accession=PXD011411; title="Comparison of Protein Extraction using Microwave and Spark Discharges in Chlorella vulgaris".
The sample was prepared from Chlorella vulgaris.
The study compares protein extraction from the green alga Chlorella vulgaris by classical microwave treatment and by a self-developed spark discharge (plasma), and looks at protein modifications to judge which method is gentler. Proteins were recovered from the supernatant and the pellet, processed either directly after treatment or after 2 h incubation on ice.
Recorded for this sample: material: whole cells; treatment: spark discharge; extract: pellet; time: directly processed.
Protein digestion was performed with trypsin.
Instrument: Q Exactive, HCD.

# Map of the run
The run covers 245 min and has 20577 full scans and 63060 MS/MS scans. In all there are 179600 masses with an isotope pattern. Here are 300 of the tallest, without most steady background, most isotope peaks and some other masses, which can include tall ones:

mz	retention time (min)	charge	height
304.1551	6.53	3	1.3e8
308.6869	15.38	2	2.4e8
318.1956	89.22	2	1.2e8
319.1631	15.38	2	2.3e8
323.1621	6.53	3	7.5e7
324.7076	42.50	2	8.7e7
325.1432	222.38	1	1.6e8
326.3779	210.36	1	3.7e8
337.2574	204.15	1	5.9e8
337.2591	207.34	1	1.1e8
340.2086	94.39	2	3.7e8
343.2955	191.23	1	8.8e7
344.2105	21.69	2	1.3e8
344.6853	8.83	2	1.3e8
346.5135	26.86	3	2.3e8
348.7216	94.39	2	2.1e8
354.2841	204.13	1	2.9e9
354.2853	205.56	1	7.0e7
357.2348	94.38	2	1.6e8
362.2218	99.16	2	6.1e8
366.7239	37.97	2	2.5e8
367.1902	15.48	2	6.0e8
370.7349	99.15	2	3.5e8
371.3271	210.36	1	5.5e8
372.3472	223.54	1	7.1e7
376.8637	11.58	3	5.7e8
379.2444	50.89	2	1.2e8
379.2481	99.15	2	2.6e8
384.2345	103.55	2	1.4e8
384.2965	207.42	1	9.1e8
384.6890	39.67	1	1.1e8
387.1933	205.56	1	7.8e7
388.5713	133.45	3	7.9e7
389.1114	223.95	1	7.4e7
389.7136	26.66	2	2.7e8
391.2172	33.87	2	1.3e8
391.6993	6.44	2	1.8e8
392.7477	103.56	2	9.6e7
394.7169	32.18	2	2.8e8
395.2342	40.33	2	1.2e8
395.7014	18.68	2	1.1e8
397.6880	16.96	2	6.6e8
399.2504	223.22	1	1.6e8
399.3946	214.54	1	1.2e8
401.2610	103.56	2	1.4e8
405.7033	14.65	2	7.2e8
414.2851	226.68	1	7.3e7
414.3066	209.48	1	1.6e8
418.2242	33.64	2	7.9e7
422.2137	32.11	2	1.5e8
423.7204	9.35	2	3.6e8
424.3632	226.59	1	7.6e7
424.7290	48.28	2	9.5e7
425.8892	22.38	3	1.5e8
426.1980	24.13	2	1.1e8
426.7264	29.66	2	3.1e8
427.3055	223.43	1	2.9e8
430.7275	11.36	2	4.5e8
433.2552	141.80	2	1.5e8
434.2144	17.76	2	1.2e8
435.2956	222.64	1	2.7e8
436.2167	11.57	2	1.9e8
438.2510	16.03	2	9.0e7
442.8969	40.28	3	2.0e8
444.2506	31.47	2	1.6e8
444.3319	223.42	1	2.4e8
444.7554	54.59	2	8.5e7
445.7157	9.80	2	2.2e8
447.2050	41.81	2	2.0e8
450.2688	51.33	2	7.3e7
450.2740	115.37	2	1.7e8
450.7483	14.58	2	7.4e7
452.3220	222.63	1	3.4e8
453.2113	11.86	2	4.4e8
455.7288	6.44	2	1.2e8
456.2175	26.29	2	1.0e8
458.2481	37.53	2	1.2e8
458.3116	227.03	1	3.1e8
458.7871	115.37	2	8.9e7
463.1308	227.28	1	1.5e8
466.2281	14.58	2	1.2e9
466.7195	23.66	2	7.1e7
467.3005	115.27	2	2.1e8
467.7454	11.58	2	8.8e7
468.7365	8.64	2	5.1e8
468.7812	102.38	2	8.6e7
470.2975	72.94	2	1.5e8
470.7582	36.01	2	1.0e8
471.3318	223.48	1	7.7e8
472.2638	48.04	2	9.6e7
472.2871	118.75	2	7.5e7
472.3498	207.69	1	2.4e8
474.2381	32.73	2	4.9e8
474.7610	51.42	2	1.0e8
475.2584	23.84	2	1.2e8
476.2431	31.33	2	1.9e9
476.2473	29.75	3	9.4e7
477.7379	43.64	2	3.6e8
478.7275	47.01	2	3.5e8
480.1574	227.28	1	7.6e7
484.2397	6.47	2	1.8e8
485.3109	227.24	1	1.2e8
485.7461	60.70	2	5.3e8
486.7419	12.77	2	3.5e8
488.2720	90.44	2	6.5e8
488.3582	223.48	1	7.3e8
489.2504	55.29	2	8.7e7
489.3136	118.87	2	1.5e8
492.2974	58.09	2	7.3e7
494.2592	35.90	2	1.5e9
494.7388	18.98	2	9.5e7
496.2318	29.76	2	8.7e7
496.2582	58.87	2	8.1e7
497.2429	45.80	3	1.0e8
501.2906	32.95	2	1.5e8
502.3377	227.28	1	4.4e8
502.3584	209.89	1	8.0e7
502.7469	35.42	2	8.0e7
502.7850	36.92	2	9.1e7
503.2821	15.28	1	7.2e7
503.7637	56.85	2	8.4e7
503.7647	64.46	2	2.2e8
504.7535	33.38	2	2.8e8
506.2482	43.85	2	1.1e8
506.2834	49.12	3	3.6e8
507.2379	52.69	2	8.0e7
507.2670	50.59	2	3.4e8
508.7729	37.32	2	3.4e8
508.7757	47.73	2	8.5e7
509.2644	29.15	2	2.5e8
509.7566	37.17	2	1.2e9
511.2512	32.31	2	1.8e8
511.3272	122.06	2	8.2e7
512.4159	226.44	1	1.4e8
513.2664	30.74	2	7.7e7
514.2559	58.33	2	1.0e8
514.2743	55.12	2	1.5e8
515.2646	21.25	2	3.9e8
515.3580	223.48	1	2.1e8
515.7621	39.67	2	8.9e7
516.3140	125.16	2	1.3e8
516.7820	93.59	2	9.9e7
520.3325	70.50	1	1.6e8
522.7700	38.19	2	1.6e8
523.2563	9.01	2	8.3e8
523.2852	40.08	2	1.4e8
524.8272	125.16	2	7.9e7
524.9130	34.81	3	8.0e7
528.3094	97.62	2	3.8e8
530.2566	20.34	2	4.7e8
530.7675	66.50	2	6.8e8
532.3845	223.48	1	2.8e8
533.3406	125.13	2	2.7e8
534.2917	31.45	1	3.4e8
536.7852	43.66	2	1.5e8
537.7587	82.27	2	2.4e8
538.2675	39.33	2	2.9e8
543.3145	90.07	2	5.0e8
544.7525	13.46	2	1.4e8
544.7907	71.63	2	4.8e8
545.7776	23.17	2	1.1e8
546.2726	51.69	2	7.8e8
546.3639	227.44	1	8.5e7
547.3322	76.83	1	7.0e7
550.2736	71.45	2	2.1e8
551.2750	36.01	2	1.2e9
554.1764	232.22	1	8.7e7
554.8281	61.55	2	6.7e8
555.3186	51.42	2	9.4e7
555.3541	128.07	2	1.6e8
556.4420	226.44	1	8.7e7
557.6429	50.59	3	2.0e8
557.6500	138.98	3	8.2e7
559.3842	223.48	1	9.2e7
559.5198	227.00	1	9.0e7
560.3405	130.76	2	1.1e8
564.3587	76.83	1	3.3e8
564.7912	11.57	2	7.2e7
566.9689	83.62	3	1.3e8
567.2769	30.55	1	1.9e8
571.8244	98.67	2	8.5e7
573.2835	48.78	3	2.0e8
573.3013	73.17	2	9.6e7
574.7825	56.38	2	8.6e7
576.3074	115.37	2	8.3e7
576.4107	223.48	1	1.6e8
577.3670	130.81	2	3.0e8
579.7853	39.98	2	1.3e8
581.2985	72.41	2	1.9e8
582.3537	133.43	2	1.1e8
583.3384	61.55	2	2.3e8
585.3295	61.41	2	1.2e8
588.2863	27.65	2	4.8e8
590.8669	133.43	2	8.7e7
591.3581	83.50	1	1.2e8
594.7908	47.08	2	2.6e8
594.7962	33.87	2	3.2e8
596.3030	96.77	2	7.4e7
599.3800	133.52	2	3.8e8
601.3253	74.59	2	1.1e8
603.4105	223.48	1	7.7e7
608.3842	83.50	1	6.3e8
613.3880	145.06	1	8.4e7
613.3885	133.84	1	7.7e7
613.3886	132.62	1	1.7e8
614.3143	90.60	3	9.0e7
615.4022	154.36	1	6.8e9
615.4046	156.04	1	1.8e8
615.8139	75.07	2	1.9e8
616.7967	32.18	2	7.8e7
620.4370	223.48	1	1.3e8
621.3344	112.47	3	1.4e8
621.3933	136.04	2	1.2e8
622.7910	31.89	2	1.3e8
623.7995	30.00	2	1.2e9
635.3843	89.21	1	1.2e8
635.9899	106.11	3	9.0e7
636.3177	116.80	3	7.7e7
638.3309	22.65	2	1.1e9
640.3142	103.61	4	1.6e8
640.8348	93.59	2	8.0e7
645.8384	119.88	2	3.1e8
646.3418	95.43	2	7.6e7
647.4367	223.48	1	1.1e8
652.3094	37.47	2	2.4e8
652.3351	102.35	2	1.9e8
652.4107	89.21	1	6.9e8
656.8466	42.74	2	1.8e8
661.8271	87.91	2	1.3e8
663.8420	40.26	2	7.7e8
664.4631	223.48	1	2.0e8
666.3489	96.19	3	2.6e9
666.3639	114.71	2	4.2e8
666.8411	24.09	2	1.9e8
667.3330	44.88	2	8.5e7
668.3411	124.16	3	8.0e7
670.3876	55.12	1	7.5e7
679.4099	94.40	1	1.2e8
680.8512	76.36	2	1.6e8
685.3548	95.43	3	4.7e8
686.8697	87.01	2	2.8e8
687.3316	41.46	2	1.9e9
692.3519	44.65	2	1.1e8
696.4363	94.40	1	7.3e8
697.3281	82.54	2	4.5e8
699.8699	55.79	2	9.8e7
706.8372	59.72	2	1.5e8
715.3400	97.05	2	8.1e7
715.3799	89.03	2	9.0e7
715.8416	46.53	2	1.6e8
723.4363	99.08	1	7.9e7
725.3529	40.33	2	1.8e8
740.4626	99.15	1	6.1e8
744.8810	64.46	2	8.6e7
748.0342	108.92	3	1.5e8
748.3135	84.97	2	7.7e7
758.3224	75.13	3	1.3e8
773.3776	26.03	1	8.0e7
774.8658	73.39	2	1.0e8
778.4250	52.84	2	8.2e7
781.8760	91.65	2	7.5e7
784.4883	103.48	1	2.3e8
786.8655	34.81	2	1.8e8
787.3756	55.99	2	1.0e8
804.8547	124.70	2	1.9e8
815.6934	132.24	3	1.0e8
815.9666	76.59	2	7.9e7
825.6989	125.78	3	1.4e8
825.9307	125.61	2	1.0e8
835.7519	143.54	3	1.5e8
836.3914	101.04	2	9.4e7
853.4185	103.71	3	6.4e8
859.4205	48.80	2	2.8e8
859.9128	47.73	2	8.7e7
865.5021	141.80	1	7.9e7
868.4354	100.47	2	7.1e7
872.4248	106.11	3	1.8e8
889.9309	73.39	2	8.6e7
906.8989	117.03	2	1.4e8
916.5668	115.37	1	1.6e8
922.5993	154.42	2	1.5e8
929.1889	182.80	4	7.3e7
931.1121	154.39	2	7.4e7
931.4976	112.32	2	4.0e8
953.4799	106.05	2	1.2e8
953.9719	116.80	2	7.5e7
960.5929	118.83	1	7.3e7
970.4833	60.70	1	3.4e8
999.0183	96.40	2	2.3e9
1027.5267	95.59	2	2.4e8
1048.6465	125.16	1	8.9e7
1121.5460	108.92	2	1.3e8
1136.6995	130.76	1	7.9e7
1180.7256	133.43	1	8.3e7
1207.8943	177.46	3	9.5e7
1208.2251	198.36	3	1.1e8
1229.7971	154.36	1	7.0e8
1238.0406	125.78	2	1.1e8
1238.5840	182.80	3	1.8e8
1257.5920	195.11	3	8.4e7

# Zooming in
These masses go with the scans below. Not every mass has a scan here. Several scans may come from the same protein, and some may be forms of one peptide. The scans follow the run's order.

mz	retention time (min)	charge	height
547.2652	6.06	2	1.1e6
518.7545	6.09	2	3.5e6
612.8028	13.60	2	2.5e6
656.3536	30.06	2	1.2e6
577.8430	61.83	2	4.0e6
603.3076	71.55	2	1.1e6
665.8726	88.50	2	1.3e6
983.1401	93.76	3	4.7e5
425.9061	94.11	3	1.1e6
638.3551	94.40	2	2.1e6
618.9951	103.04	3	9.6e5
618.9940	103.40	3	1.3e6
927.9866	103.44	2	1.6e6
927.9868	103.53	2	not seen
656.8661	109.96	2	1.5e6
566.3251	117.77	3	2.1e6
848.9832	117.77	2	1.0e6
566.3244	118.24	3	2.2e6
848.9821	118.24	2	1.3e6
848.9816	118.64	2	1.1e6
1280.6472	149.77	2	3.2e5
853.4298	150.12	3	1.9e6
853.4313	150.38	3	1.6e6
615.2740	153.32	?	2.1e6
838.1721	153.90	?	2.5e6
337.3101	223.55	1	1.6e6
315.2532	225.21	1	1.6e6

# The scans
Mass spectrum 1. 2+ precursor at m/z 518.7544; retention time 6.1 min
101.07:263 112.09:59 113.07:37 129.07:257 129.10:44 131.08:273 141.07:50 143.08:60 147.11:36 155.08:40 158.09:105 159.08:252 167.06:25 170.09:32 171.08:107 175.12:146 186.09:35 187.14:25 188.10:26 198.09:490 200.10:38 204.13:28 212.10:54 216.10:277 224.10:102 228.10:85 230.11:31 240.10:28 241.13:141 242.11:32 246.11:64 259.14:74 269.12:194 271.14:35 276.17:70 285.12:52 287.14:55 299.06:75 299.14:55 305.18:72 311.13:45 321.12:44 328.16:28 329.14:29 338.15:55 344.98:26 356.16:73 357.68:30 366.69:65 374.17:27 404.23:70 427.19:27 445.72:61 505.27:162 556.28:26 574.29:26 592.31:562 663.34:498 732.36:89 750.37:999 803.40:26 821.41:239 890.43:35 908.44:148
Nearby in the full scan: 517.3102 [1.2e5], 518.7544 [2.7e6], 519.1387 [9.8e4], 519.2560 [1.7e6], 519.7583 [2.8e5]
ID: GASASASTQTR [99%]
Source protein: Uncharacterized protein (D9Q98_005323, A0A9D4TLV4)
Ions assigned:
y7	750.37
y5	592.31
y6	663.34
b3-H2O	198.09
b3	216.10
int(AS-CO)	131.08
a2	101.07
b2	129.07
int(AS)	159.08
y8	821.41
b4-H2O	269.12
y4	505.27
y9	908.44
y1	175.12
y1-NH3	158.09
y7-H2O	732.36
int(SAS-H2O)	228.10
y2-NH3	259.14
b5-H2O	356.16
y3	404.23
y2	276.17
y7-H2O++	366.69
int(SAS)	246.11
y9-H2O++	445.72
immonium R-NH3	112.09
b4	287.14
int(TQ-H2O)	212.10
int(AS-H2O)	141.07
y9-H2O	890.43
int(TQ)	230.11
b5	374.17
b6-H2O	427.19
a3	188.10
y5-H2O	574.29
y8-H2O	803.40

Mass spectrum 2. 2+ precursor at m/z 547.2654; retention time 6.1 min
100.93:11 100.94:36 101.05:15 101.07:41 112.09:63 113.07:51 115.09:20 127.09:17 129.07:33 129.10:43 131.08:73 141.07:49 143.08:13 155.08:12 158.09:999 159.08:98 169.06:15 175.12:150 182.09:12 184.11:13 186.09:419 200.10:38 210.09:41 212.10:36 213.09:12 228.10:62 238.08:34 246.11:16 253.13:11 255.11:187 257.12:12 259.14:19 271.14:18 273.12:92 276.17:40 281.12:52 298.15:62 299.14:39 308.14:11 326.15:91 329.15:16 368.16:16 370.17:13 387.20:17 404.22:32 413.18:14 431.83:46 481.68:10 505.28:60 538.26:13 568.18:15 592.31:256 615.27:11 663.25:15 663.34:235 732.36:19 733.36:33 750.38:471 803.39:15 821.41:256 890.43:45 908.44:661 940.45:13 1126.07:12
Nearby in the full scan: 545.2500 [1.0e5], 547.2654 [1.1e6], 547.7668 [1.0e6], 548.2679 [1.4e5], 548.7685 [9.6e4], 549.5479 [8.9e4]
Relative to scan 1, this peptide measures about 57.02 Da heavier. The peaks in common include that scan's y2, y3, y4, y5, y6, y7, y8 and y9. Shifted by that mass: that scan's b2 to 186.09, b3 to 273.12.
ID: (cam)-GASASASTQTR [60%]
Source protein: Uncharacterized protein (D9Q98_005323, A0A9D4TLV4), if the peptide is right
Ions assigned:
a2	158.09
y9	908.44
y7	750.38
b2	186.09
y5	592.31
y8	821.41
y6	663.34
b3-H2O	255.11
y1	175.12
int(AS)	159.08
b3	273.12
b4-H2O	326.15
int(AS-CO)	131.08
immonium R-NH3	112.09
int(SAS-H2O)	228.10
y4	505.28
int(AS-H2O)	141.07
y9-H2O	890.43
immonium Q	101.07
y2	276.17
y7-NH3	733.36
y3	404.22
y7-H2O	732.36
y2-NH3	259.14
y3-NH3	387.20
int(SAS)	246.11
parent-H2O++	538.26

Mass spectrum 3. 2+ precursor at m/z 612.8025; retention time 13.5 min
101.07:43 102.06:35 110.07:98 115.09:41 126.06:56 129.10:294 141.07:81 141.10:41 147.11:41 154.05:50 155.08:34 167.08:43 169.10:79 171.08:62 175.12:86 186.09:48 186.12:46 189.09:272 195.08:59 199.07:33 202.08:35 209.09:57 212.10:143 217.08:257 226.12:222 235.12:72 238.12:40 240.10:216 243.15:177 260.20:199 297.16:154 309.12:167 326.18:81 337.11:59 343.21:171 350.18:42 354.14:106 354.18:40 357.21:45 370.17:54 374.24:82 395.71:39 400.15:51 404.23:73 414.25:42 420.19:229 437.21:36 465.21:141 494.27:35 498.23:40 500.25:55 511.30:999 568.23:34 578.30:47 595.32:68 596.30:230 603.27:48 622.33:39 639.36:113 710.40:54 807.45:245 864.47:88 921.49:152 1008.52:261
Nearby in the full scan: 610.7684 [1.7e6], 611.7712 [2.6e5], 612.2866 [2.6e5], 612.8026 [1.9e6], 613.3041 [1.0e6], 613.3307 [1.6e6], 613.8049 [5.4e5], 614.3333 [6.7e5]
ID: SESGGPAQPAPAR [99%]
Source protein: Uncharacterized protein (D9Q98_005323, A0A9D4TLV4)
Ions assigned:
y5	511.30
a2	189.09
y11	1008.52
b2	217.08
y8	807.45
int(QP)	226.12
y3	343.21
int(PAQ)	297.16
y10	921.49
int(GGP)	212.10
y6	639.36
y9	864.47
y1	175.12
y3-NH3	326.18
int(PA)	169.10
y8++	404.23
y7	710.40
b5-H2O	400.15
immonium Q	101.07
y4	414.25
int(PA-CO)	141.10
int(GPAQ)	354.18
y6-NH3	622.33
y8-NH3++	395.71
int(SGG)	202.08
y5-NH3	494.27
immonium E	102.06
int(GP)	155.08
b7-H2O	568.23
b2-H2O	199.07

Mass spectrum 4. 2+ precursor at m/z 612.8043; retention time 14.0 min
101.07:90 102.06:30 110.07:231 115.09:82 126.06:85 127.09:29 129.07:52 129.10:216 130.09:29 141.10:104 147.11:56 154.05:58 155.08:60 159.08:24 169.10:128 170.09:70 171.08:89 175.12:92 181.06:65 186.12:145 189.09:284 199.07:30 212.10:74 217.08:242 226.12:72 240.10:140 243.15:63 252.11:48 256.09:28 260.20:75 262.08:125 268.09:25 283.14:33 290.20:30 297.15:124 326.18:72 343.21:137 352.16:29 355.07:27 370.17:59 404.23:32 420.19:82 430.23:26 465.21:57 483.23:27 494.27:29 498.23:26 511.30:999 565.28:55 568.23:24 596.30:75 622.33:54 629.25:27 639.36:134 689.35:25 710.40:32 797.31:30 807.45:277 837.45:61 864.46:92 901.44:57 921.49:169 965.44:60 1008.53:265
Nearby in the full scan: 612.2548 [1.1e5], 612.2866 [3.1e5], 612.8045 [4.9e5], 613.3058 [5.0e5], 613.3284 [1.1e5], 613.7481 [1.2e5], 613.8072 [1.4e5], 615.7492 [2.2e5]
Same precursor as scan 3. Recurring here: that scan's y5, y6, y7, y8, y8++, y9, y10 and y11.
ID: SESGGPAQPAPAR [99%]
Source protein: Uncharacterized protein (D9Q98_005323, A0A9D4TLV4)
Ions assigned:
y5	511.30
a2	189.09
y8	807.45
y11	1008.53
b2	217.08
y10	921.49
y3	343.21
y6	639.36
int(PA)	169.10
int(PAQ)	297.15
int(PA-CO)	141.10
y9	864.46
y1	175.12
immonium Q	101.07
int(GGP)	212.10
int(QP)	226.12
y3-NH3	326.18
int(GP)	155.08
y6-NH3	622.33
int(GGPA)	283.14
y8++	404.23
y7	710.40
immonium E	102.06
b2-H2O	199.07
int(GP-CO)	127.09
y5-NH3	494.27
b7-H2O	568.23

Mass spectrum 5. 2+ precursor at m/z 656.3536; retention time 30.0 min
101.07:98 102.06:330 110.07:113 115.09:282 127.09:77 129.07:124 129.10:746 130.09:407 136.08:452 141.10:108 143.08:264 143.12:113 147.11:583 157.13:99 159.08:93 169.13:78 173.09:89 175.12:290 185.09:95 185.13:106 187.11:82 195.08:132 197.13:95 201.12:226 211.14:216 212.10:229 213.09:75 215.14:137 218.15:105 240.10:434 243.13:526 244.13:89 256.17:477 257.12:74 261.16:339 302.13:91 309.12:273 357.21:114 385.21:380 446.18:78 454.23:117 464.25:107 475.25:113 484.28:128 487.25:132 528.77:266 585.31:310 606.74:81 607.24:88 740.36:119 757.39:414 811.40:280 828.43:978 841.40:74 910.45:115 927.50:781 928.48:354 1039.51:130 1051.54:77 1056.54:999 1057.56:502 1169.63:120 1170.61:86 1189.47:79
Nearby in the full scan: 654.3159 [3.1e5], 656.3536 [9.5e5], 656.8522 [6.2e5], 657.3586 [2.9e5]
ID: AAIEVANRPENK [99%]
Source protein: Cysteine synthase (D9Q98_000179, A0A9D4TYX6)
Ions assigned:
y9	1056.54
y7	828.43
y8	927.50
y1-H2O	129.10
y1	147.11
int(IE)	243.13
b3	256.17
y6	757.39
y1-NH3	130.09
b4	385.21
y2	261.16
immonium E	102.06
y10++	585.31
a2	115.09
y7-NH3	811.40
y9++	528.77
b2	143.08
int(IE-CO)	215.14
y4	487.25
y9-NH3	1039.51
b5	484.28
y10	1169.63
y6-NH3	740.36
a4	357.21
y8++	464.25
int(AI)	185.13
int(AI-CO)	157.13
y2-NH3	244.13
b10	1051.54

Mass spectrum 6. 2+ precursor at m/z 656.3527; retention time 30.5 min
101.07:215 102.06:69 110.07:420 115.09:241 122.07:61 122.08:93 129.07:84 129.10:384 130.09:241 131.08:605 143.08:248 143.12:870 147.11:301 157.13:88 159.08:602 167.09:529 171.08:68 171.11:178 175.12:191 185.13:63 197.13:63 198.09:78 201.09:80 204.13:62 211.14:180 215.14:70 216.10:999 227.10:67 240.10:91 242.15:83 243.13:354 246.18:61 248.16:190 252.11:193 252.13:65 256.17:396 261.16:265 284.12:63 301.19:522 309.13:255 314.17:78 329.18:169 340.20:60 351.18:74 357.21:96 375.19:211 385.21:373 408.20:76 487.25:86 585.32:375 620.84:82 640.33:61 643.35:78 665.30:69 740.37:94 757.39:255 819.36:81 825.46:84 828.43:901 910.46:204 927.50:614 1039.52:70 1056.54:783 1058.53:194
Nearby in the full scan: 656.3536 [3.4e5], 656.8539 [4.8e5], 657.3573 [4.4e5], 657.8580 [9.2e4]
The same precursor as scan 5. Shared peaks include that scan's y1, y2, y4, y6, y7, y8, y9 and y10++.
ID: AAIEVANRPENK [99%]
Source protein: Cysteine synthase (D9Q98_000179, A0A9D4TYX6)
Ions assigned:
y7	828.43
y9	1056.54
y8	927.50
b3	256.17
y1-H2O	129.10
y10++	585.32
b4	385.21
y1	147.11
y2	261.16
y6	757.39
b2	143.08
a2	115.09
y1-NH3	130.09
a4	357.21
y6-NH3	740.37
y4	487.25
b8	825.46
y11++	620.84
int(AIE)	314.17
y5	643.35
y9-NH3	1039.52
immonium E	102.06

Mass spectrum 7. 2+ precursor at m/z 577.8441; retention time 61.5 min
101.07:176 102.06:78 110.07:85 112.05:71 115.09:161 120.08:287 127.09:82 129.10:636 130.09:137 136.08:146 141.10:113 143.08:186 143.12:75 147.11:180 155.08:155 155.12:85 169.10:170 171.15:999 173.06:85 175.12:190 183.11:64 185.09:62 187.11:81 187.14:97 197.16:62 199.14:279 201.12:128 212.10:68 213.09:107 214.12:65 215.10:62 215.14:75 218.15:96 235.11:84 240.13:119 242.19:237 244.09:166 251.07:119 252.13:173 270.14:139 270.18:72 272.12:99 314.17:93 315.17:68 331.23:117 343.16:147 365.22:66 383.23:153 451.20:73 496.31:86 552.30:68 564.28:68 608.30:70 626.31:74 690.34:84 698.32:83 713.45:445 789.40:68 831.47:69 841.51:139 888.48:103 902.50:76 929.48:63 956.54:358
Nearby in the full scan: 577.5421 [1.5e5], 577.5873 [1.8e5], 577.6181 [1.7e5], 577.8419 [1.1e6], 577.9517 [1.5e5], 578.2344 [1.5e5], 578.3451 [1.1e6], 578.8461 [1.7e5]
ID: VVDGAPATILAK [99%]
Source protein: Cysteine synthase (D9Q98_000179, A0A9D4TYX6)
Ions assigned:
a2	171.15
y1-H2O	129.10
y7	713.45
y10	956.54
b2	199.14
y1	147.11
int(PAT-H2O)	252.13
int(DGA)	244.09
int(PATI)	383.23
int(VDGA)	343.16
int(PAT)	270.14
y9	841.51
y1-NH3	130.09
y2-NH3	201.12
int(APA)	240.13
y3	331.23
int(VDG)	272.12
y2	218.15
b3	314.17
int(PATIL)	496.31

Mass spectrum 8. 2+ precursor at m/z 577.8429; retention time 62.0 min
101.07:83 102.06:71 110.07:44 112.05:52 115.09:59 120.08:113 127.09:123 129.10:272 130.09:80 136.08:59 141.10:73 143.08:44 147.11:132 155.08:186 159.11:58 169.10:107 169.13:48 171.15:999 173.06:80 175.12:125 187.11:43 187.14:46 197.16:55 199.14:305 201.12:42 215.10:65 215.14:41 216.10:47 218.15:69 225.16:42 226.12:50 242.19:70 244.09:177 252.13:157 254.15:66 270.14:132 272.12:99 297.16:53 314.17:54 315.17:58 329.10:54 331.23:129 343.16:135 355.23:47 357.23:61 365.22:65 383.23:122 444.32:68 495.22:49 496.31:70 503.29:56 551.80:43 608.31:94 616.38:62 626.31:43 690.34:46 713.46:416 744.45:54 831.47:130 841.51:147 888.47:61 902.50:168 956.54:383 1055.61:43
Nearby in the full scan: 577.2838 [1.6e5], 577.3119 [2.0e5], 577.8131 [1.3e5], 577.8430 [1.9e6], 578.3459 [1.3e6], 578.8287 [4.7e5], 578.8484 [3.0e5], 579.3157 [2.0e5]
Same precursor as scan 7. Shared peaks include scan 7's b2, b3, y1, y2, y3, y7, y9 and y10.
ID: VVDGAPATILAK [99%]
Source protein: Cysteine synthase (D9Q98_000179, A0A9D4TYX6)
Ions assigned:
a2	171.15
y7	713.46
y10	956.54
b2	199.14
y1-H2O	129.10
int(DGA)	244.09
int(PAT-H2O)	252.13
y9	841.51
int(VDGA)	343.16
int(PAT)	270.14
y1	147.11
y3	331.23
int(PATI)	383.23
int(AP)	169.10
int(VDG)	272.12
y1-NH3	130.09
int(DG)	173.06
int(AP-CO)	141.10
y2	218.15
y4	444.32
int(VD)	215.10
y7++	357.23
b3	314.17
int(GAPA)	297.16
int(GAP)	226.12
int(TI-CO)	187.14
int(VD-CO)	187.11
y11	1055.61
y2-NH3	201.12
int(TI)	215.14
Probable second peptide in the scan: GPVASQLAGLSR, charge 2, m/z 578.33; its peaks: b2 155.08, y1 175.12, b3 254.15, y5 503.29, y6 616.38, y8 831.47, y9 902.50

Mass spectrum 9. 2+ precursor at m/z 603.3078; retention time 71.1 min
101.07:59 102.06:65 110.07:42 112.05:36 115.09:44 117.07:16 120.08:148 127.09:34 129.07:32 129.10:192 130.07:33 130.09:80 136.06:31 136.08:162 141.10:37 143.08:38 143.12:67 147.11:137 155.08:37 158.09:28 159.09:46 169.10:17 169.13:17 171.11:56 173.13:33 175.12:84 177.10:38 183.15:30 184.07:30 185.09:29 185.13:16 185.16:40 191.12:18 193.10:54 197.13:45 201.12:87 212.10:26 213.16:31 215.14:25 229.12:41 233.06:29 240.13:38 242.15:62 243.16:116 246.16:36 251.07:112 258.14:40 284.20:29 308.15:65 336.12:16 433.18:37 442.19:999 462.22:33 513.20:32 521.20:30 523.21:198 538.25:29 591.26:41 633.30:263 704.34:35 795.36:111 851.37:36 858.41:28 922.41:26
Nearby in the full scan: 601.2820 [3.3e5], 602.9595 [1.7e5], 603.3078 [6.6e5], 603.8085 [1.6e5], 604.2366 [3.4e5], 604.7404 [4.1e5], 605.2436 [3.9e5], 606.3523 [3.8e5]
ID: IGLAM(ox)IEDAEK [90%]
Source protein: Cysteine synthase (D9Q98_000179, A0A9D4TYX6)
Ions assigned:
y1-H2O	129.10
y1	147.11
y1-NH3	130.09
a2	143.12
immonium E	102.06
b2	171.11
y5	591.26
y2-H2O	258.14
y7	851.37
y6	704.34
y4	462.22
y10-NH3++	538.25
b3	284.20
y8	922.41

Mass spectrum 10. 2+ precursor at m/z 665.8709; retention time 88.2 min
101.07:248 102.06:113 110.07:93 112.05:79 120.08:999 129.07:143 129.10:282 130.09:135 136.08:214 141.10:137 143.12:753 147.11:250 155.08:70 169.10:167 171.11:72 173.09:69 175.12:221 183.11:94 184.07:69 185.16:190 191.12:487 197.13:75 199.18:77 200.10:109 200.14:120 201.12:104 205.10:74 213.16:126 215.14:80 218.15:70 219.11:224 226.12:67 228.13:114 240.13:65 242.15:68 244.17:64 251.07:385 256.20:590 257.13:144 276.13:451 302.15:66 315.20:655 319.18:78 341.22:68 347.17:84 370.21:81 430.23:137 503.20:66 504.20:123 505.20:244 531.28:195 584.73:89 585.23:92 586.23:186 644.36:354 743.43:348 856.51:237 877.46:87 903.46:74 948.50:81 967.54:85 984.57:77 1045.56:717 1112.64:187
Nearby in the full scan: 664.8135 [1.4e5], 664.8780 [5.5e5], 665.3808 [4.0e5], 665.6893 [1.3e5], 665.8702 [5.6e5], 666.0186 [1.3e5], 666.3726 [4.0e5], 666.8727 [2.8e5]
ID: AFGAQLVLTDPAK [99%]
Source protein: Cysteine synthase (D9Q98_000179, A0A9D4TYX6)
Ions assigned:
immonium F	120.08
y3	315.20
a2	191.12
b3	276.13
y6	644.36
y7	743.43
y1-H2O	129.10
y1	147.11
immonium Q	101.07
y8	856.51
b2	219.11
y5	531.28
int(LV-CO)	185.16
y11	1112.64
int(PA)	169.10
int(GAQ)	257.13
int(GA)	129.07
int(PA-CO)	141.10
y4	430.23
y1-NH3	130.09
int(LV)	213.16
y2-H2O	200.14
int(AQ)	200.10
y2-NH3	201.12
y9-NH3	967.54
b4	347.17
int(GAQL)	370.21
int(LT)	215.14
a4	319.18
y9	984.57
int(LT-H2O)	197.13
int(FG)	205.10
y2	218.15
int(QLV)	341.22
int(QL)	242.15

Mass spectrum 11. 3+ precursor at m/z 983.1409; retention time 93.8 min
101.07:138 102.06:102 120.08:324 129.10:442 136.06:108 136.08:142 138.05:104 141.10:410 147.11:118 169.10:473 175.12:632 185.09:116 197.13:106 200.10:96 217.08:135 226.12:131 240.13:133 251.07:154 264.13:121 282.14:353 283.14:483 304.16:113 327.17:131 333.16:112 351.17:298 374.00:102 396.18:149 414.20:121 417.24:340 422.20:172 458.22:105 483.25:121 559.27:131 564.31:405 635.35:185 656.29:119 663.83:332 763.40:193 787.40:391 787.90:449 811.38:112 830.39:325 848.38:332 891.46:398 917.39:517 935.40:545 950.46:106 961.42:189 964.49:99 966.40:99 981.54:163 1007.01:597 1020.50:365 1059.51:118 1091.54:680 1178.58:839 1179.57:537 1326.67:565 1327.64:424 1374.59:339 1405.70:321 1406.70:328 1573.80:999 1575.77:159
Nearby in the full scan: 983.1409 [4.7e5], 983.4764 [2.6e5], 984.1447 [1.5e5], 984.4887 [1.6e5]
ID: PAASSPSSYSPPSSAPAGGLSAEQQAFLER [99%]
Source protein: Uncharacterized protein (D9Q98_005323, A0A9D4TLV4)
Ions assigned:
y15	1573.80
y10	1178.58
y9	1091.54
y1	175.12
y20++	1007.01
b10	935.40
b10-H2O	917.39
int(PAGG)	283.14
b2	169.10
y15++ 13C	787.90
a2	141.10
y4	564.31
y7	891.46
y15++	787.40
y8	1020.50
int(SPP)	282.14
y3	417.24
b9	848.38
y13 13C	1406.70
immonium F	120.08
y13	1405.70
y6	763.40
y5	635.35
b5-H2O	396.18
immonium Y	136.08
immonium Q	101.07
b3	240.13
b4	327.17
int(PAG)	226.12
int(PAGGLS)	483.25
int(SPP-H2O)	264.13
b5	414.20
int(SP)	185.09
y2	304.16
immonium E	102.06
int(QA)	200.10

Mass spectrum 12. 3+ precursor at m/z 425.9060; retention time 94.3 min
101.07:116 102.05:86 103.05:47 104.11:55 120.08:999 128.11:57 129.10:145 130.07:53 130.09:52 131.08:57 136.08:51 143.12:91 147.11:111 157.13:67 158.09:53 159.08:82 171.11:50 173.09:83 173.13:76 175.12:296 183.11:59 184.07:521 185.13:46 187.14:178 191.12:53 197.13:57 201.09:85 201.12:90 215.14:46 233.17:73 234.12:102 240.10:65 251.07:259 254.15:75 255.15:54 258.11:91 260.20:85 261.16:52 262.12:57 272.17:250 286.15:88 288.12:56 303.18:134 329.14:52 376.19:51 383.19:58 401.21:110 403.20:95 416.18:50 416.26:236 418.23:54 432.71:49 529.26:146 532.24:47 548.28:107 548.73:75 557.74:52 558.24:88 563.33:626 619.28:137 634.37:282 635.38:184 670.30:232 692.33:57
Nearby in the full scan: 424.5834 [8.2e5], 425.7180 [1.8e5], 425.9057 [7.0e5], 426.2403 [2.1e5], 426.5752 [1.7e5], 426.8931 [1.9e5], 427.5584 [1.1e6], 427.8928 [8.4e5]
ID: LSAEQLAFLQR [99%]
Source protein: Uncharacterized protein (D9Q98_005323, A0A9D4TLV4)
Ions assigned:
immonium F	120.08
y4	563.33
y1	175.12
y5	634.37
y3	416.26
b5	529.26
y2	303.18
immonium Q	101.07
b4	401.21
int(EQ)	258.11
b2	201.12
y2-NH3	286.15
immonium E	102.05
int(AE)	201.09
int(AE-CO)	173.09
int(SA)	159.08
a2	173.13
b3-H2O	254.15
int(FL-CO)	233.17
int(LA-CO)	157.13
int(EQ-H2O)	240.10
b2-H2O	183.11
b4-H2O	383.19
int(SA-CO)	131.08
int(SAE)	288.12
y1-NH3	158.09
int(FL)	261.16
int(AEQ)	329.14
int(SAEQ)	416.18
int(LA)	185.13

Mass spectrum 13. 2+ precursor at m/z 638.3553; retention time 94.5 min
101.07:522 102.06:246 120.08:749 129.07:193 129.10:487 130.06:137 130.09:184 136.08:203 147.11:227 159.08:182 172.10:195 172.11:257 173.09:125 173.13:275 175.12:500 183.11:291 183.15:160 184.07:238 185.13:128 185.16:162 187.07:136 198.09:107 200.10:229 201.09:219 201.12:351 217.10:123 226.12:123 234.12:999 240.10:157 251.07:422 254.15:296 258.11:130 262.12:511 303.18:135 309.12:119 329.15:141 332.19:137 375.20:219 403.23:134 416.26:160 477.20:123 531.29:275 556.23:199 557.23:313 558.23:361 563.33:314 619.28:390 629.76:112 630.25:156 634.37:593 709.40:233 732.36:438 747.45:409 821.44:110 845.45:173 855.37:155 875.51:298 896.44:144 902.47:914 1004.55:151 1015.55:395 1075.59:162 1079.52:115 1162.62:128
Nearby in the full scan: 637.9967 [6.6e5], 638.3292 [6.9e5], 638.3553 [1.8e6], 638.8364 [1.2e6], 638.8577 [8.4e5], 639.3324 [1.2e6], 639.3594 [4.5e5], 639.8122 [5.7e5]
The same neutral mass as scan 12, in a different charge state and at about the same time. Recurring here: that scan's b2, y1, y2, y3, y4 and y5.
ID: LSAEQLAFLQR [99%]
Source protein: Uncharacterized protein (D9Q98_005323, A0A9D4TLV4)
Ions assigned:
immonium F	120.08
y5	634.37
immonium Q	101.07
y1	175.12
y6	747.45
b2	201.12
y4	563.33
y7	875.51
b3-H2O	254.15
b2-H2O	183.11
a2	173.13
immonium E	102.06
y9	1075.59
y3	416.26
y8	1004.55
int(AEQ)	329.15
int(LAF)	332.19
y2	303.18
y10	1162.62

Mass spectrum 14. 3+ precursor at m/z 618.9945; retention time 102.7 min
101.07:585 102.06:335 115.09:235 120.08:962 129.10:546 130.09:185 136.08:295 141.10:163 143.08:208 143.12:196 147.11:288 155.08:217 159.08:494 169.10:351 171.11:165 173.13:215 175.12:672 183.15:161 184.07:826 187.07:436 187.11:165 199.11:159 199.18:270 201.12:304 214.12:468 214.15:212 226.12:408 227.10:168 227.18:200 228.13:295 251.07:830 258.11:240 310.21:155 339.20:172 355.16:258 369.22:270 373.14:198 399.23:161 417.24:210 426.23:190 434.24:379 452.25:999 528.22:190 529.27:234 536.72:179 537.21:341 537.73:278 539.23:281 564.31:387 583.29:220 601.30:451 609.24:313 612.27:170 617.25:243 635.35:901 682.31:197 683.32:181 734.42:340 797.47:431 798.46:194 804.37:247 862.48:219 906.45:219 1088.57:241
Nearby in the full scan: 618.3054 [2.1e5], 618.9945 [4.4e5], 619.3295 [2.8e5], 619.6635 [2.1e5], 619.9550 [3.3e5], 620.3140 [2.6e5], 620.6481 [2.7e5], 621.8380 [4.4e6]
ID: GGVQPAGLSPEQVAFLER [90%]
Source protein: Uncharacterized protein (D9Q98_005323, A0A9D4TLV4)
Ions assigned:
immonium F	120.08
y5	635.35
y1	175.12
immonium Q	101.07
b3	214.12
int(PAG)	226.12
y4	564.31
y6	734.42
immonium E	102.06
int(PEQ)	355.16
y9	1088.57
y7	862.48
y3	417.24
int(PAGL)	339.20
y3-H2O	399.23

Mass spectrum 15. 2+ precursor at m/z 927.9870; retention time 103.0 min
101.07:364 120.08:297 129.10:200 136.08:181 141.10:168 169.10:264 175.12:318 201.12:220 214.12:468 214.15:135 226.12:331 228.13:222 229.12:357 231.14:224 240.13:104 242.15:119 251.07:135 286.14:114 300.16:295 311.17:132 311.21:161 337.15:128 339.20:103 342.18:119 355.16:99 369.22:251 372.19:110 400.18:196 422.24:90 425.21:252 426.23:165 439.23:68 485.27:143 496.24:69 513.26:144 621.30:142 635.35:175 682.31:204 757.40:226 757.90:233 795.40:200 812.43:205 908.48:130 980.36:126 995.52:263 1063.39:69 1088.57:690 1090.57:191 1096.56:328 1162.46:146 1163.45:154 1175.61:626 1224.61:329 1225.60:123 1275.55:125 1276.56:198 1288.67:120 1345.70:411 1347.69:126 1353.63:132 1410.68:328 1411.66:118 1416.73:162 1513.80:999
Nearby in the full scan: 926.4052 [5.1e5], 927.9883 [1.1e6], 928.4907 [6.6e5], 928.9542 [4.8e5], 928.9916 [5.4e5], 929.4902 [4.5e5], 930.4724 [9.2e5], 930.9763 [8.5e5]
Same neutral mass as scan 14, at another charge and at about the same time. Recurring here: scan 14's b3, y1, y5 and y9.
ID: GGVQPAGLSPEQVAFLER [99%]
Source protein: Uncharacterized protein (D9Q98_005323, A0A9D4TLV4)
Ions assigned:
y14	1513.80
y9	1088.57
y10	1175.61
b3	214.12
y12	1345.70
immonium Q	101.07
int(PAG)	226.12
y1	175.12
immonium F	120.08
y14++ 13C	757.90
y14++	757.40
y15-H2O++	812.43
y5	635.35
int(PAGLS)	426.23
int(PEQ-H2O)	337.15
int(AGL)	242.15
b4	342.18
int(PAGL)	339.20
int(PEQ)	355.16
b5	439.23

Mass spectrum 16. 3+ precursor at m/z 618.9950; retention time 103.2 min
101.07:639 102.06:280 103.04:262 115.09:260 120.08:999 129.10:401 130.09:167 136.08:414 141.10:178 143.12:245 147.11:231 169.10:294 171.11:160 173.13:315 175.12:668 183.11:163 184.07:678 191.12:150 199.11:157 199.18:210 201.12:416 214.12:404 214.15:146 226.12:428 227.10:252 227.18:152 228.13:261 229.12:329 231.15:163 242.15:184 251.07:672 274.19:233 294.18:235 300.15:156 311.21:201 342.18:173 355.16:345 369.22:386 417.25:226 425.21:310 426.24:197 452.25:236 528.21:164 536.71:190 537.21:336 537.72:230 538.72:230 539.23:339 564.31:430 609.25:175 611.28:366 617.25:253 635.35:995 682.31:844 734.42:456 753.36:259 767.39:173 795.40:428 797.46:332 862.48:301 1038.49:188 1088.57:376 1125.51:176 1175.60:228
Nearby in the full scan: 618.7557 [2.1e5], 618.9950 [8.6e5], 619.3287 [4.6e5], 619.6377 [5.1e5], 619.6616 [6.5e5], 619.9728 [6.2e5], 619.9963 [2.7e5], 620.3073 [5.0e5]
The same precursor as scan 14. Recurring here: scan 14's b3, y1, y3, y4, y5, y6, y7 and y9.
ID: GGVQPAGLSPEQVAFLER [99%]
Source protein: Uncharacterized protein (D9Q98_005323, A0A9D4TLV4)
Ions assigned:
immonium F	120.08
y5	635.35
y1	175.12
immonium Q	101.07
y6	734.42
y4	564.31
int(PAG)	226.12
b3	214.12
y9	1088.57
int(PEQ)	355.16
y7	862.48
immonium E	102.06
y10	1175.60
y3	417.25
int(PAGLS)	426.24
int(AGL)	242.15
b4	342.18

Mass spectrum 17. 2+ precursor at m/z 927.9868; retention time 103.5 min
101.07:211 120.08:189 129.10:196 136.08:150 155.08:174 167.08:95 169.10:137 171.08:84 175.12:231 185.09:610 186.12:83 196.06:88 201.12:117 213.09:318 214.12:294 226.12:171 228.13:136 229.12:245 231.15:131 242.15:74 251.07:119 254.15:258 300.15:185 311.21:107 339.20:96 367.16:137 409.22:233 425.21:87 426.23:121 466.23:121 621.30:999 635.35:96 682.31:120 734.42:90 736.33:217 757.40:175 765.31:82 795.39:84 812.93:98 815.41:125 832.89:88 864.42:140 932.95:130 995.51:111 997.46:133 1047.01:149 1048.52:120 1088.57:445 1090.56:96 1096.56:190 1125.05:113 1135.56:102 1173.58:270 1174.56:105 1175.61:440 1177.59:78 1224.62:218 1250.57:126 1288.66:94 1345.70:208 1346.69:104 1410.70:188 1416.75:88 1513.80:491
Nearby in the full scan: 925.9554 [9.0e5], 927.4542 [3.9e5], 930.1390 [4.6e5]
Same precursor as scan 15. Shared peaks include scan 15's b3, y1, y5, y9, y10, y12, y14 and y14++.
ID: GGVQPAGLSPEQVAFLER [99%]
Source protein: Uncharacterized protein (D9Q98_005323, A0A9D4TLV4)
Ions assigned:
y14	1513.80
y9	1088.57
y10	1175.61
b3	214.12
y1	175.12
immonium Q	101.07
y12	1345.70
immonium F	120.08
y14++	757.40
int(PAG)	226.12
int(PAGLS)	426.23
y5	635.35
int(PAGL)	339.20
y6	734.42
y13	1416.75
a3	186.12
int(AGL)	242.15

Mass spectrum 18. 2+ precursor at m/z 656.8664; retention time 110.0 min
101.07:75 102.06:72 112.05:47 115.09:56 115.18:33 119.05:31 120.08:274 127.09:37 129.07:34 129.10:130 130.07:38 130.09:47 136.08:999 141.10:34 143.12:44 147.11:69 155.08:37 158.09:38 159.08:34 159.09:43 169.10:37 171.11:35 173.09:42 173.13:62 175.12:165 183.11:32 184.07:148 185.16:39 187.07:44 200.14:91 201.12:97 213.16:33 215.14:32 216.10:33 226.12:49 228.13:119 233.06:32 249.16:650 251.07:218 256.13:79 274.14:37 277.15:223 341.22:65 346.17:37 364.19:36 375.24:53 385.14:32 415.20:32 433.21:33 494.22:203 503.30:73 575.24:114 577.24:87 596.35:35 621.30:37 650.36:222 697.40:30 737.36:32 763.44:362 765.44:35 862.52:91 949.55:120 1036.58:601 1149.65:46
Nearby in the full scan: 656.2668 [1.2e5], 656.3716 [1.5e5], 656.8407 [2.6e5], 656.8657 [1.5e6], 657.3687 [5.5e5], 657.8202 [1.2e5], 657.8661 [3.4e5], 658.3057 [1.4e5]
ID: YLSSVLFQSIR [99%]
Source protein: Cysteine synthase (D9Q98_000179, A0A9D4TYX6)
Ions assigned:
immonium Y	136.08
a2	249.16
y9	1036.58
y6	763.44
immonium F	120.08
b2	277.15
y5	650.36
y1	175.12
y8	949.55
int(LS)	201.12
y7	862.52
int(SSV-H2O)	256.13
immonium Q	101.07
y4	503.30
int(LS-CO)	173.13
y3	375.24
y10	1149.65
int(VL-CO)	185.16
y1-NH3	158.09
int(SSV)	274.14
b3-H2O	346.17
b3	364.19
int(QS)	216.10
int(VL)	213.16
b4-H2O	433.21
int(LS-H2O)	183.11

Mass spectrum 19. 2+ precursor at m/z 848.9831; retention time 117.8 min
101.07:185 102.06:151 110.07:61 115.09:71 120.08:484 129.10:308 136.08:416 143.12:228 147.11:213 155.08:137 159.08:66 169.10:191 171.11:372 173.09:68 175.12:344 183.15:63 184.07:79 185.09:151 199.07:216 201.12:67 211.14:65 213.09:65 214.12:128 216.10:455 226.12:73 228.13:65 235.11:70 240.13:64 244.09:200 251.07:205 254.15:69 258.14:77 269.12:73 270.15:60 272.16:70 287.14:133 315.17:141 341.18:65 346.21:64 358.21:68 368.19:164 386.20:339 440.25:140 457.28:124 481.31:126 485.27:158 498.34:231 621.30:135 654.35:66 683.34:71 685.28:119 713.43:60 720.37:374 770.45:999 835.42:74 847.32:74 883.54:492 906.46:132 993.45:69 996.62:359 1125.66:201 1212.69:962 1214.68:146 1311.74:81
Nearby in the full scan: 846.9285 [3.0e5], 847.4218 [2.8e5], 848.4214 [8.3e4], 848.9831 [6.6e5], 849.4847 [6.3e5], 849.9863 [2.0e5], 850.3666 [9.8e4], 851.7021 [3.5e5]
ID: VATNVSELIGNTPLLR [99%]
Source protein: Cysteine synthase (D9Q98_000179, A0A9D4TYX6)
Ions assigned:
y7	770.45
y11	1212.69
y8	883.54
int(TN)	216.10
b2	171.11
y9	996.62
y1	175.12
b4	386.20
y4	498.34
a2	143.12
y10	1125.66
b4-H2O	368.19
b5	485.27
immonium E	102.06
int(TNV)	315.17
int(AT-H2O)	155.08
int(ATN)	287.14
int(NV)	214.12
y4-NH3	481.31
a5	457.28
int(ATN-H2O)	269.12
b7-H2O	683.34
b3	272.16
b3-H2O	254.15
int(AT)	173.09
a4	358.21
int(PL)	211.14
int(PL-CO)	183.15
y6	713.43

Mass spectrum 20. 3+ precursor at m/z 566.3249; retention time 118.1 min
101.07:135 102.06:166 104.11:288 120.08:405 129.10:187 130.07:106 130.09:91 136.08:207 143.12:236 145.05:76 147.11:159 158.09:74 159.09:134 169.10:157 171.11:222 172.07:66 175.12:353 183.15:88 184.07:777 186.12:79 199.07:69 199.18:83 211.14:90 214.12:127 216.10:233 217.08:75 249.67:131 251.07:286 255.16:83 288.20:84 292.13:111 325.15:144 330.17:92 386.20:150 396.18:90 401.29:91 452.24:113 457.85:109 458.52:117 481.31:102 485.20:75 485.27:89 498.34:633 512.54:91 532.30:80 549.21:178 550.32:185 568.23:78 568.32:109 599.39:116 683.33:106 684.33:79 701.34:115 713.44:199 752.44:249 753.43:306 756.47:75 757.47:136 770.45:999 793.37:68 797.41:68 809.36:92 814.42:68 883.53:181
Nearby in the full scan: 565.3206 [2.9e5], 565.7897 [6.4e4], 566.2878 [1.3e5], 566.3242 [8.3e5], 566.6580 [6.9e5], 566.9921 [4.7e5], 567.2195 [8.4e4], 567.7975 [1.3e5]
The same neutral mass as scan 19, at another charge and at about the same time. Shared peaks include that scan's b2, b4, b5, y1, y4, y6, y7 and y8.
ID: VATNVSELIGNTPLLR [99%]
Source protein: Cysteine synthase (D9Q98_000179, A0A9D4TYX6)
Ions assigned:
y7	770.45
y4	498.34
y1	175.12
y7-NH3	753.43
y7-H2O	752.44
a2	143.12
int(TN)	216.10
b2	171.11
y6	713.44
y8	883.53
immonium E	102.06
b4	386.20
y4++	249.67
int(NV)	214.12
y5	599.39
b7	701.34
b7-H2O	683.33
y4-NH3	481.31
int(SEL)	330.17
y3	401.29
int(PL)	211.14
b5	485.27
int(PL-CO)	183.15
y2	288.20
int(NV-CO)	186.12
int(SE)	217.08
y1-NH3	158.09
int(SE-H2O)	199.07
b8-NH3	797.41
int(GN)	172.07

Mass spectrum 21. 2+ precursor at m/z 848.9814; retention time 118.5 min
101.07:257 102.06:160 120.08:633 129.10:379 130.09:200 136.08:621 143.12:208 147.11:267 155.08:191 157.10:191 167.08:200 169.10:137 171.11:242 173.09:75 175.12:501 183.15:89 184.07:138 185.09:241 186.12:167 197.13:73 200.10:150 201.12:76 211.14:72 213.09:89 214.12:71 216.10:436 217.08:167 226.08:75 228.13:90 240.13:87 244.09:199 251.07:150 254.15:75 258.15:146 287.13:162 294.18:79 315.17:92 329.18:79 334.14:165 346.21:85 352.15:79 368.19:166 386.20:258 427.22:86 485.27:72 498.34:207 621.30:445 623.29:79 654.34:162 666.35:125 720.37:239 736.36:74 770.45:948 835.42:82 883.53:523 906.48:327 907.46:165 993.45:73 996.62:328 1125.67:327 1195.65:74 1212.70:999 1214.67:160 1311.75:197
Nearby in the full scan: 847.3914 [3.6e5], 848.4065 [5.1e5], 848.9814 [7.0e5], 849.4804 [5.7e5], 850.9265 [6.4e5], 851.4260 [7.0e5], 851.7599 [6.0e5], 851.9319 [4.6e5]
Same precursor as scan 19. The peaks in common include scan 19's b5, y1, y4, y7, y8, y9, y10 and y11.
ID: VATNVSELIGNTPLLR [99%]
Source protein: Cysteine synthase (D9Q98_000179, A0A9D4TYX6)
Ions assigned:
y11	1212.70
y7	770.45
y8	883.53
y1	175.12
y9	996.62
y10	1125.67
b4	386.20
b2	171.11
a2	143.12
y4	498.34
y12	1311.75
b4-H2O	368.19
int(ATN)	287.13
immonium E	102.06
int(TNV)	315.17
b3-H2O	254.15
y11-NH3	1195.65
b5	485.27

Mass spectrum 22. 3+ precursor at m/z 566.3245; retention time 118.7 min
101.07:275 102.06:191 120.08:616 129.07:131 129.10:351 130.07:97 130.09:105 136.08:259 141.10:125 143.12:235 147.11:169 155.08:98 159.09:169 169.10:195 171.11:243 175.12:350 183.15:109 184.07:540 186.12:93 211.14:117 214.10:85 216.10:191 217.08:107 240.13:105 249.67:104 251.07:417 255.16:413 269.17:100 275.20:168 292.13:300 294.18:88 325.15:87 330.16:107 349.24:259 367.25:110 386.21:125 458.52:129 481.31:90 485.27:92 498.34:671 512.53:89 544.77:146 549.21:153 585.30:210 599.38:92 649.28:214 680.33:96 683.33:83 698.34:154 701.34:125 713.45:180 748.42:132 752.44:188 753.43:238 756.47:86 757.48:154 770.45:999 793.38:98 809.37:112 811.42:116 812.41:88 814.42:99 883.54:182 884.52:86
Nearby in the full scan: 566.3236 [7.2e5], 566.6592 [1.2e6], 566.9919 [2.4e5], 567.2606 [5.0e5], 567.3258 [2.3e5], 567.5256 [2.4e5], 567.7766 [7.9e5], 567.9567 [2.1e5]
The same neutral mass as scan 19, at another charge. The peaks in common include scan 19's b2, b4, b5, y1, y4, y7 and y8.
ID: VATNVSELIGNTPLLR [99%]
Source protein: Cysteine synthase (D9Q98_000179, A0A9D4TYX6)
Ions assigned:
y7	770.45
y4	498.34
y1	175.12
b2	171.11
y7-NH3	753.43
a2	143.12
immonium E	102.06
y7-H2O	752.44
y8	883.54
b7	701.34
b4	386.21
int(SEL)	330.16
y4++	249.67
b8	814.42
b5	485.27
y5	599.38
y4-NH3	481.31
b7-H2O	683.33

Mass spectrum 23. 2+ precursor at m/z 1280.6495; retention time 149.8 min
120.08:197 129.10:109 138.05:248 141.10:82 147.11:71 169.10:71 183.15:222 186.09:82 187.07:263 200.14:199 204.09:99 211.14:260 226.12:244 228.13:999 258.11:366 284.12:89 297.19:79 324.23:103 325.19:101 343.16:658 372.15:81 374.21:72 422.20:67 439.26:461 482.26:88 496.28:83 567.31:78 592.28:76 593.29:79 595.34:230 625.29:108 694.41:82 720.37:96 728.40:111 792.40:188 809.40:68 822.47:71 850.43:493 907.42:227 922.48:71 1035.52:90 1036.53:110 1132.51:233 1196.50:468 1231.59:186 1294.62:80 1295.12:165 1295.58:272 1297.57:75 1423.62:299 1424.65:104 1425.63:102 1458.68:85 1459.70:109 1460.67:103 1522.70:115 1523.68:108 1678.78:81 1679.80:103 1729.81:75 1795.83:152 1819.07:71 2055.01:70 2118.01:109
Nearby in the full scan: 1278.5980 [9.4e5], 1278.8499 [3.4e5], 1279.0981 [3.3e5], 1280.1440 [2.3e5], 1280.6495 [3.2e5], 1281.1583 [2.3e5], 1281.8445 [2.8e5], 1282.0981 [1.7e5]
ID: NLDVPLLDGVVQVSSDDSIAM(ox)AQR isolated at M+2 [90%]
Source protein: Cysteine synthase (D9Q98_000179, A0A9D4TYX6)
Ions assigned:
b2	228.13
b3	343.16
y11	1196.50
y13	1423.62
y12	1295.58
y11-CH4SO	1132.51
int(PLLDGV)	595.34
y8	907.42
a2	200.14
y7	792.40
y14	1522.70
int(PLL)	324.23
y16	1678.78
y5 13C	593.29
y5	592.28
y3	374.21

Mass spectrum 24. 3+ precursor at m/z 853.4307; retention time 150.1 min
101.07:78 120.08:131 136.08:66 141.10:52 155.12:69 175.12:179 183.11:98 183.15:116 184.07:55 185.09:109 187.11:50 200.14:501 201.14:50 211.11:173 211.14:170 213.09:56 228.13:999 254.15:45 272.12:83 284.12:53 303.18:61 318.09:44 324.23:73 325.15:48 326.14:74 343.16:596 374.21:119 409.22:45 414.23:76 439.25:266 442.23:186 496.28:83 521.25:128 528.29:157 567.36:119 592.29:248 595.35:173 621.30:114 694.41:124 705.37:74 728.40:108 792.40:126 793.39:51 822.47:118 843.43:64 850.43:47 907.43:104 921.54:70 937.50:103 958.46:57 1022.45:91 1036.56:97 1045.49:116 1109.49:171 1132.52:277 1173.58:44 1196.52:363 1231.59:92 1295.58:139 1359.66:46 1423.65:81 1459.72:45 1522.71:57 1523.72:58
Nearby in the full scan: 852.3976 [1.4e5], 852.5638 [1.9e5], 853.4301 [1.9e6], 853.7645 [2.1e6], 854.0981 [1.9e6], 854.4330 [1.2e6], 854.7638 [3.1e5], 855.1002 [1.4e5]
ID: NLDVPLLDGVVQVSSDDSIAM(ox)AQR [99%]
Source protein: Cysteine synthase (D9Q98_000179, A0A9D4TYX6)
Ions assigned:
b2	228.13
b3	343.16
a2	200.14
y11	1196.52
y11-CH4SO	1132.52
int(PLLD)	439.25
y5	592.29
b4	442.23
y1	175.12
b2-NH3	211.11
int(PLLDGV)	595.35
y10	1109.49
int(PL)	211.14
y5-CH4SO	528.29
y12	1295.58
y4	521.25
y7	792.40
y3	374.21
int(PL-CO)	183.15
y10-CH4SO	1045.49
y7-CH4SO	728.40
y8	907.43
b9	937.50
b10	1036.56
y12-CH4SO	1231.59
y9	1022.45
int(PLLDG)	496.28
int(DGV)	272.12
y13	1423.65
immonium Q	101.07
a4	414.23
y6	705.37
b3-NH3	326.14
int(PLL)	324.23
y8-CH4SO	843.43
y2	303.18
y14 13C	1523.72
y14	1522.71
y9-CH4SO	958.46
int(VS)	187.11
b3-H2O	325.15
int(SDD)	318.09

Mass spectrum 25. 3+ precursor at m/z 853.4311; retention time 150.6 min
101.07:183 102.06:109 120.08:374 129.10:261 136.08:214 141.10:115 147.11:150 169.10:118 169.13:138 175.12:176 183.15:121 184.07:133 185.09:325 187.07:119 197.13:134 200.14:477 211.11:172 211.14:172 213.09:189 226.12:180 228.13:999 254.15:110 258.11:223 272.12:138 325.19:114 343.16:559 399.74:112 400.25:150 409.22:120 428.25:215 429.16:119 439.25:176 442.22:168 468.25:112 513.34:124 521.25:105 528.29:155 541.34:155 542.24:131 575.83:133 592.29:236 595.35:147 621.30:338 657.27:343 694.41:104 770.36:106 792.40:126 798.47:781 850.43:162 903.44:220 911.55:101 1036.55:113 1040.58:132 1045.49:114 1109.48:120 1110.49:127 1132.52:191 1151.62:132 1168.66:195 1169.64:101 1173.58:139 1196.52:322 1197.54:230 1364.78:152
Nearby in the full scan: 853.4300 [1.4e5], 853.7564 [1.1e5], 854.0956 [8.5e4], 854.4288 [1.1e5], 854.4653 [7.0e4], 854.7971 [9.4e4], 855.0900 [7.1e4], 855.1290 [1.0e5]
The same precursor as scan 24. The peaks in common include that scan's b4, b10, y1, y4, y5, y7, y10 and y11.
ID: NLDVPLLDGVVQVSSDDSIAM(ox)AQR [90%]
Source protein: Cysteine synthase (D9Q98_000179, A0A9D4TYX6)
Ions assigned:
b2	228.13
b3	343.16
a2	200.14
y11	1196.52
y5	592.29
y11-CH4SO	1132.52
immonium Q	101.07
int(PLLD)	439.25
y1	175.12
b2-NH3	211.11
b4	442.22
y5-CH4SO	528.29
int(PLLDGV)	595.35
int(DGV)	272.12
y10 13C	1110.49
y7	792.40
y10	1109.48
y10-CH4SO	1045.49
b10	1036.55
y4	521.25

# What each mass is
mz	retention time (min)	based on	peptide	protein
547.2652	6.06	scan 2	(cam)-GASASASTQTR (uncertain)	Uncharacterized protein (A0A9D4TLV4), if the peptide is right
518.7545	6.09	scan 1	GASASASTQTR	Uncharacterized protein (A0A9D4TLV4)
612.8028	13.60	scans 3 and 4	SESGGPAQPAPAR	Uncharacterized protein (A0A9D4TLV4)
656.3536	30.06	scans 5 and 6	AAIEVANRPENK	Cysteine synthase (A0A9D4TYX6)
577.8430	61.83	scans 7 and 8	VVDGAPATILAK	Cysteine synthase (A0A9D4TYX6)
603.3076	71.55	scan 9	IGLAM(ox)IEDAEK	Cysteine synthase (A0A9D4TYX6)
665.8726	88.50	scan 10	AFGAQLVLTDPAK	Cysteine synthase (A0A9D4TYX6)
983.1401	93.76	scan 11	PAASSPSSYSPPSSAPAGGLSAEQQAFLER	Uncharacterized protein (A0A9D4TLV4)
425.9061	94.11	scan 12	LSAEQLAFLQR	Uncharacterized protein (A0A9D4TLV4)
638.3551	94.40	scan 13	LSAEQLAFLQR	Uncharacterized protein (A0A9D4TLV4)
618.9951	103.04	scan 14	GGVQPAGLSPEQVAFLER	Uncharacterized protein (A0A9D4TLV4)
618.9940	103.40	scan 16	GGVQPAGLSPEQVAFLER	Uncharacterized protein (A0A9D4TLV4)
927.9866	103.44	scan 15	GGVQPAGLSPEQVAFLER	Uncharacterized protein (A0A9D4TLV4)
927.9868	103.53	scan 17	GGVQPAGLSPEQVAFLER	Uncharacterized protein (A0A9D4TLV4)
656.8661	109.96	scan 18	YLSSVLFQSIR	Cysteine synthase (A0A9D4TYX6)
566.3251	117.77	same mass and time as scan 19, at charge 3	VATNVSELIGNTPLLR	Cysteine synthase (A0A9D4TYX6)
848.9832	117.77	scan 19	VATNVSELIGNTPLLR	Cysteine synthase (A0A9D4TYX6)
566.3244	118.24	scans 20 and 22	VATNVSELIGNTPLLR	Cysteine synthase (A0A9D4TYX6)
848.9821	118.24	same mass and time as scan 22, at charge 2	VATNVSELIGNTPLLR	Cysteine synthase (A0A9D4TYX6)
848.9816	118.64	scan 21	VATNVSELIGNTPLLR	Cysteine synthase (A0A9D4TYX6)
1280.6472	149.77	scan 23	NLDVPLLDGVVQVSSDDSIAM(ox)AQR isolated at M+2	Cysteine synthase (A0A9D4TYX6)
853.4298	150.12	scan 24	NLDVPLLDGVVQVSSDDSIAM(ox)AQR	Cysteine synthase (A0A9D4TYX6)
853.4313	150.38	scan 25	NLDVPLLDGVVQVSSDDSIAM(ox)AQR	Cysteine synthase (A0A9D4TYX6)
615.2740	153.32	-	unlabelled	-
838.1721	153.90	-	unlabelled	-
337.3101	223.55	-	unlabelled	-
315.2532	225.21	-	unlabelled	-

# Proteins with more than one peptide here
- Scans 1, 3, 4, 11, 12, 13, 14, 15, 16 and 17: 5 peptides of Uncharacterized protein (D9Q98_005323, A0A9D4TLV4). These scans cover residues 39-49, 52-64, 181-210, 467-477 and 486-503 of its 795 residues. Scan 2 may belong here too.
- Scans 5, 6, 7, 8, 9, 10, 18, 19, 20, 21, 22, 23, 24 and 25: 7 peptides of Cysteine synthase (D9Q98_000179, A0A9D4TYX6). These scans cover residues 19-34, 38-49, 63-73, 125-137, 248-271, 290-301 and 316-326 of its 337 residues.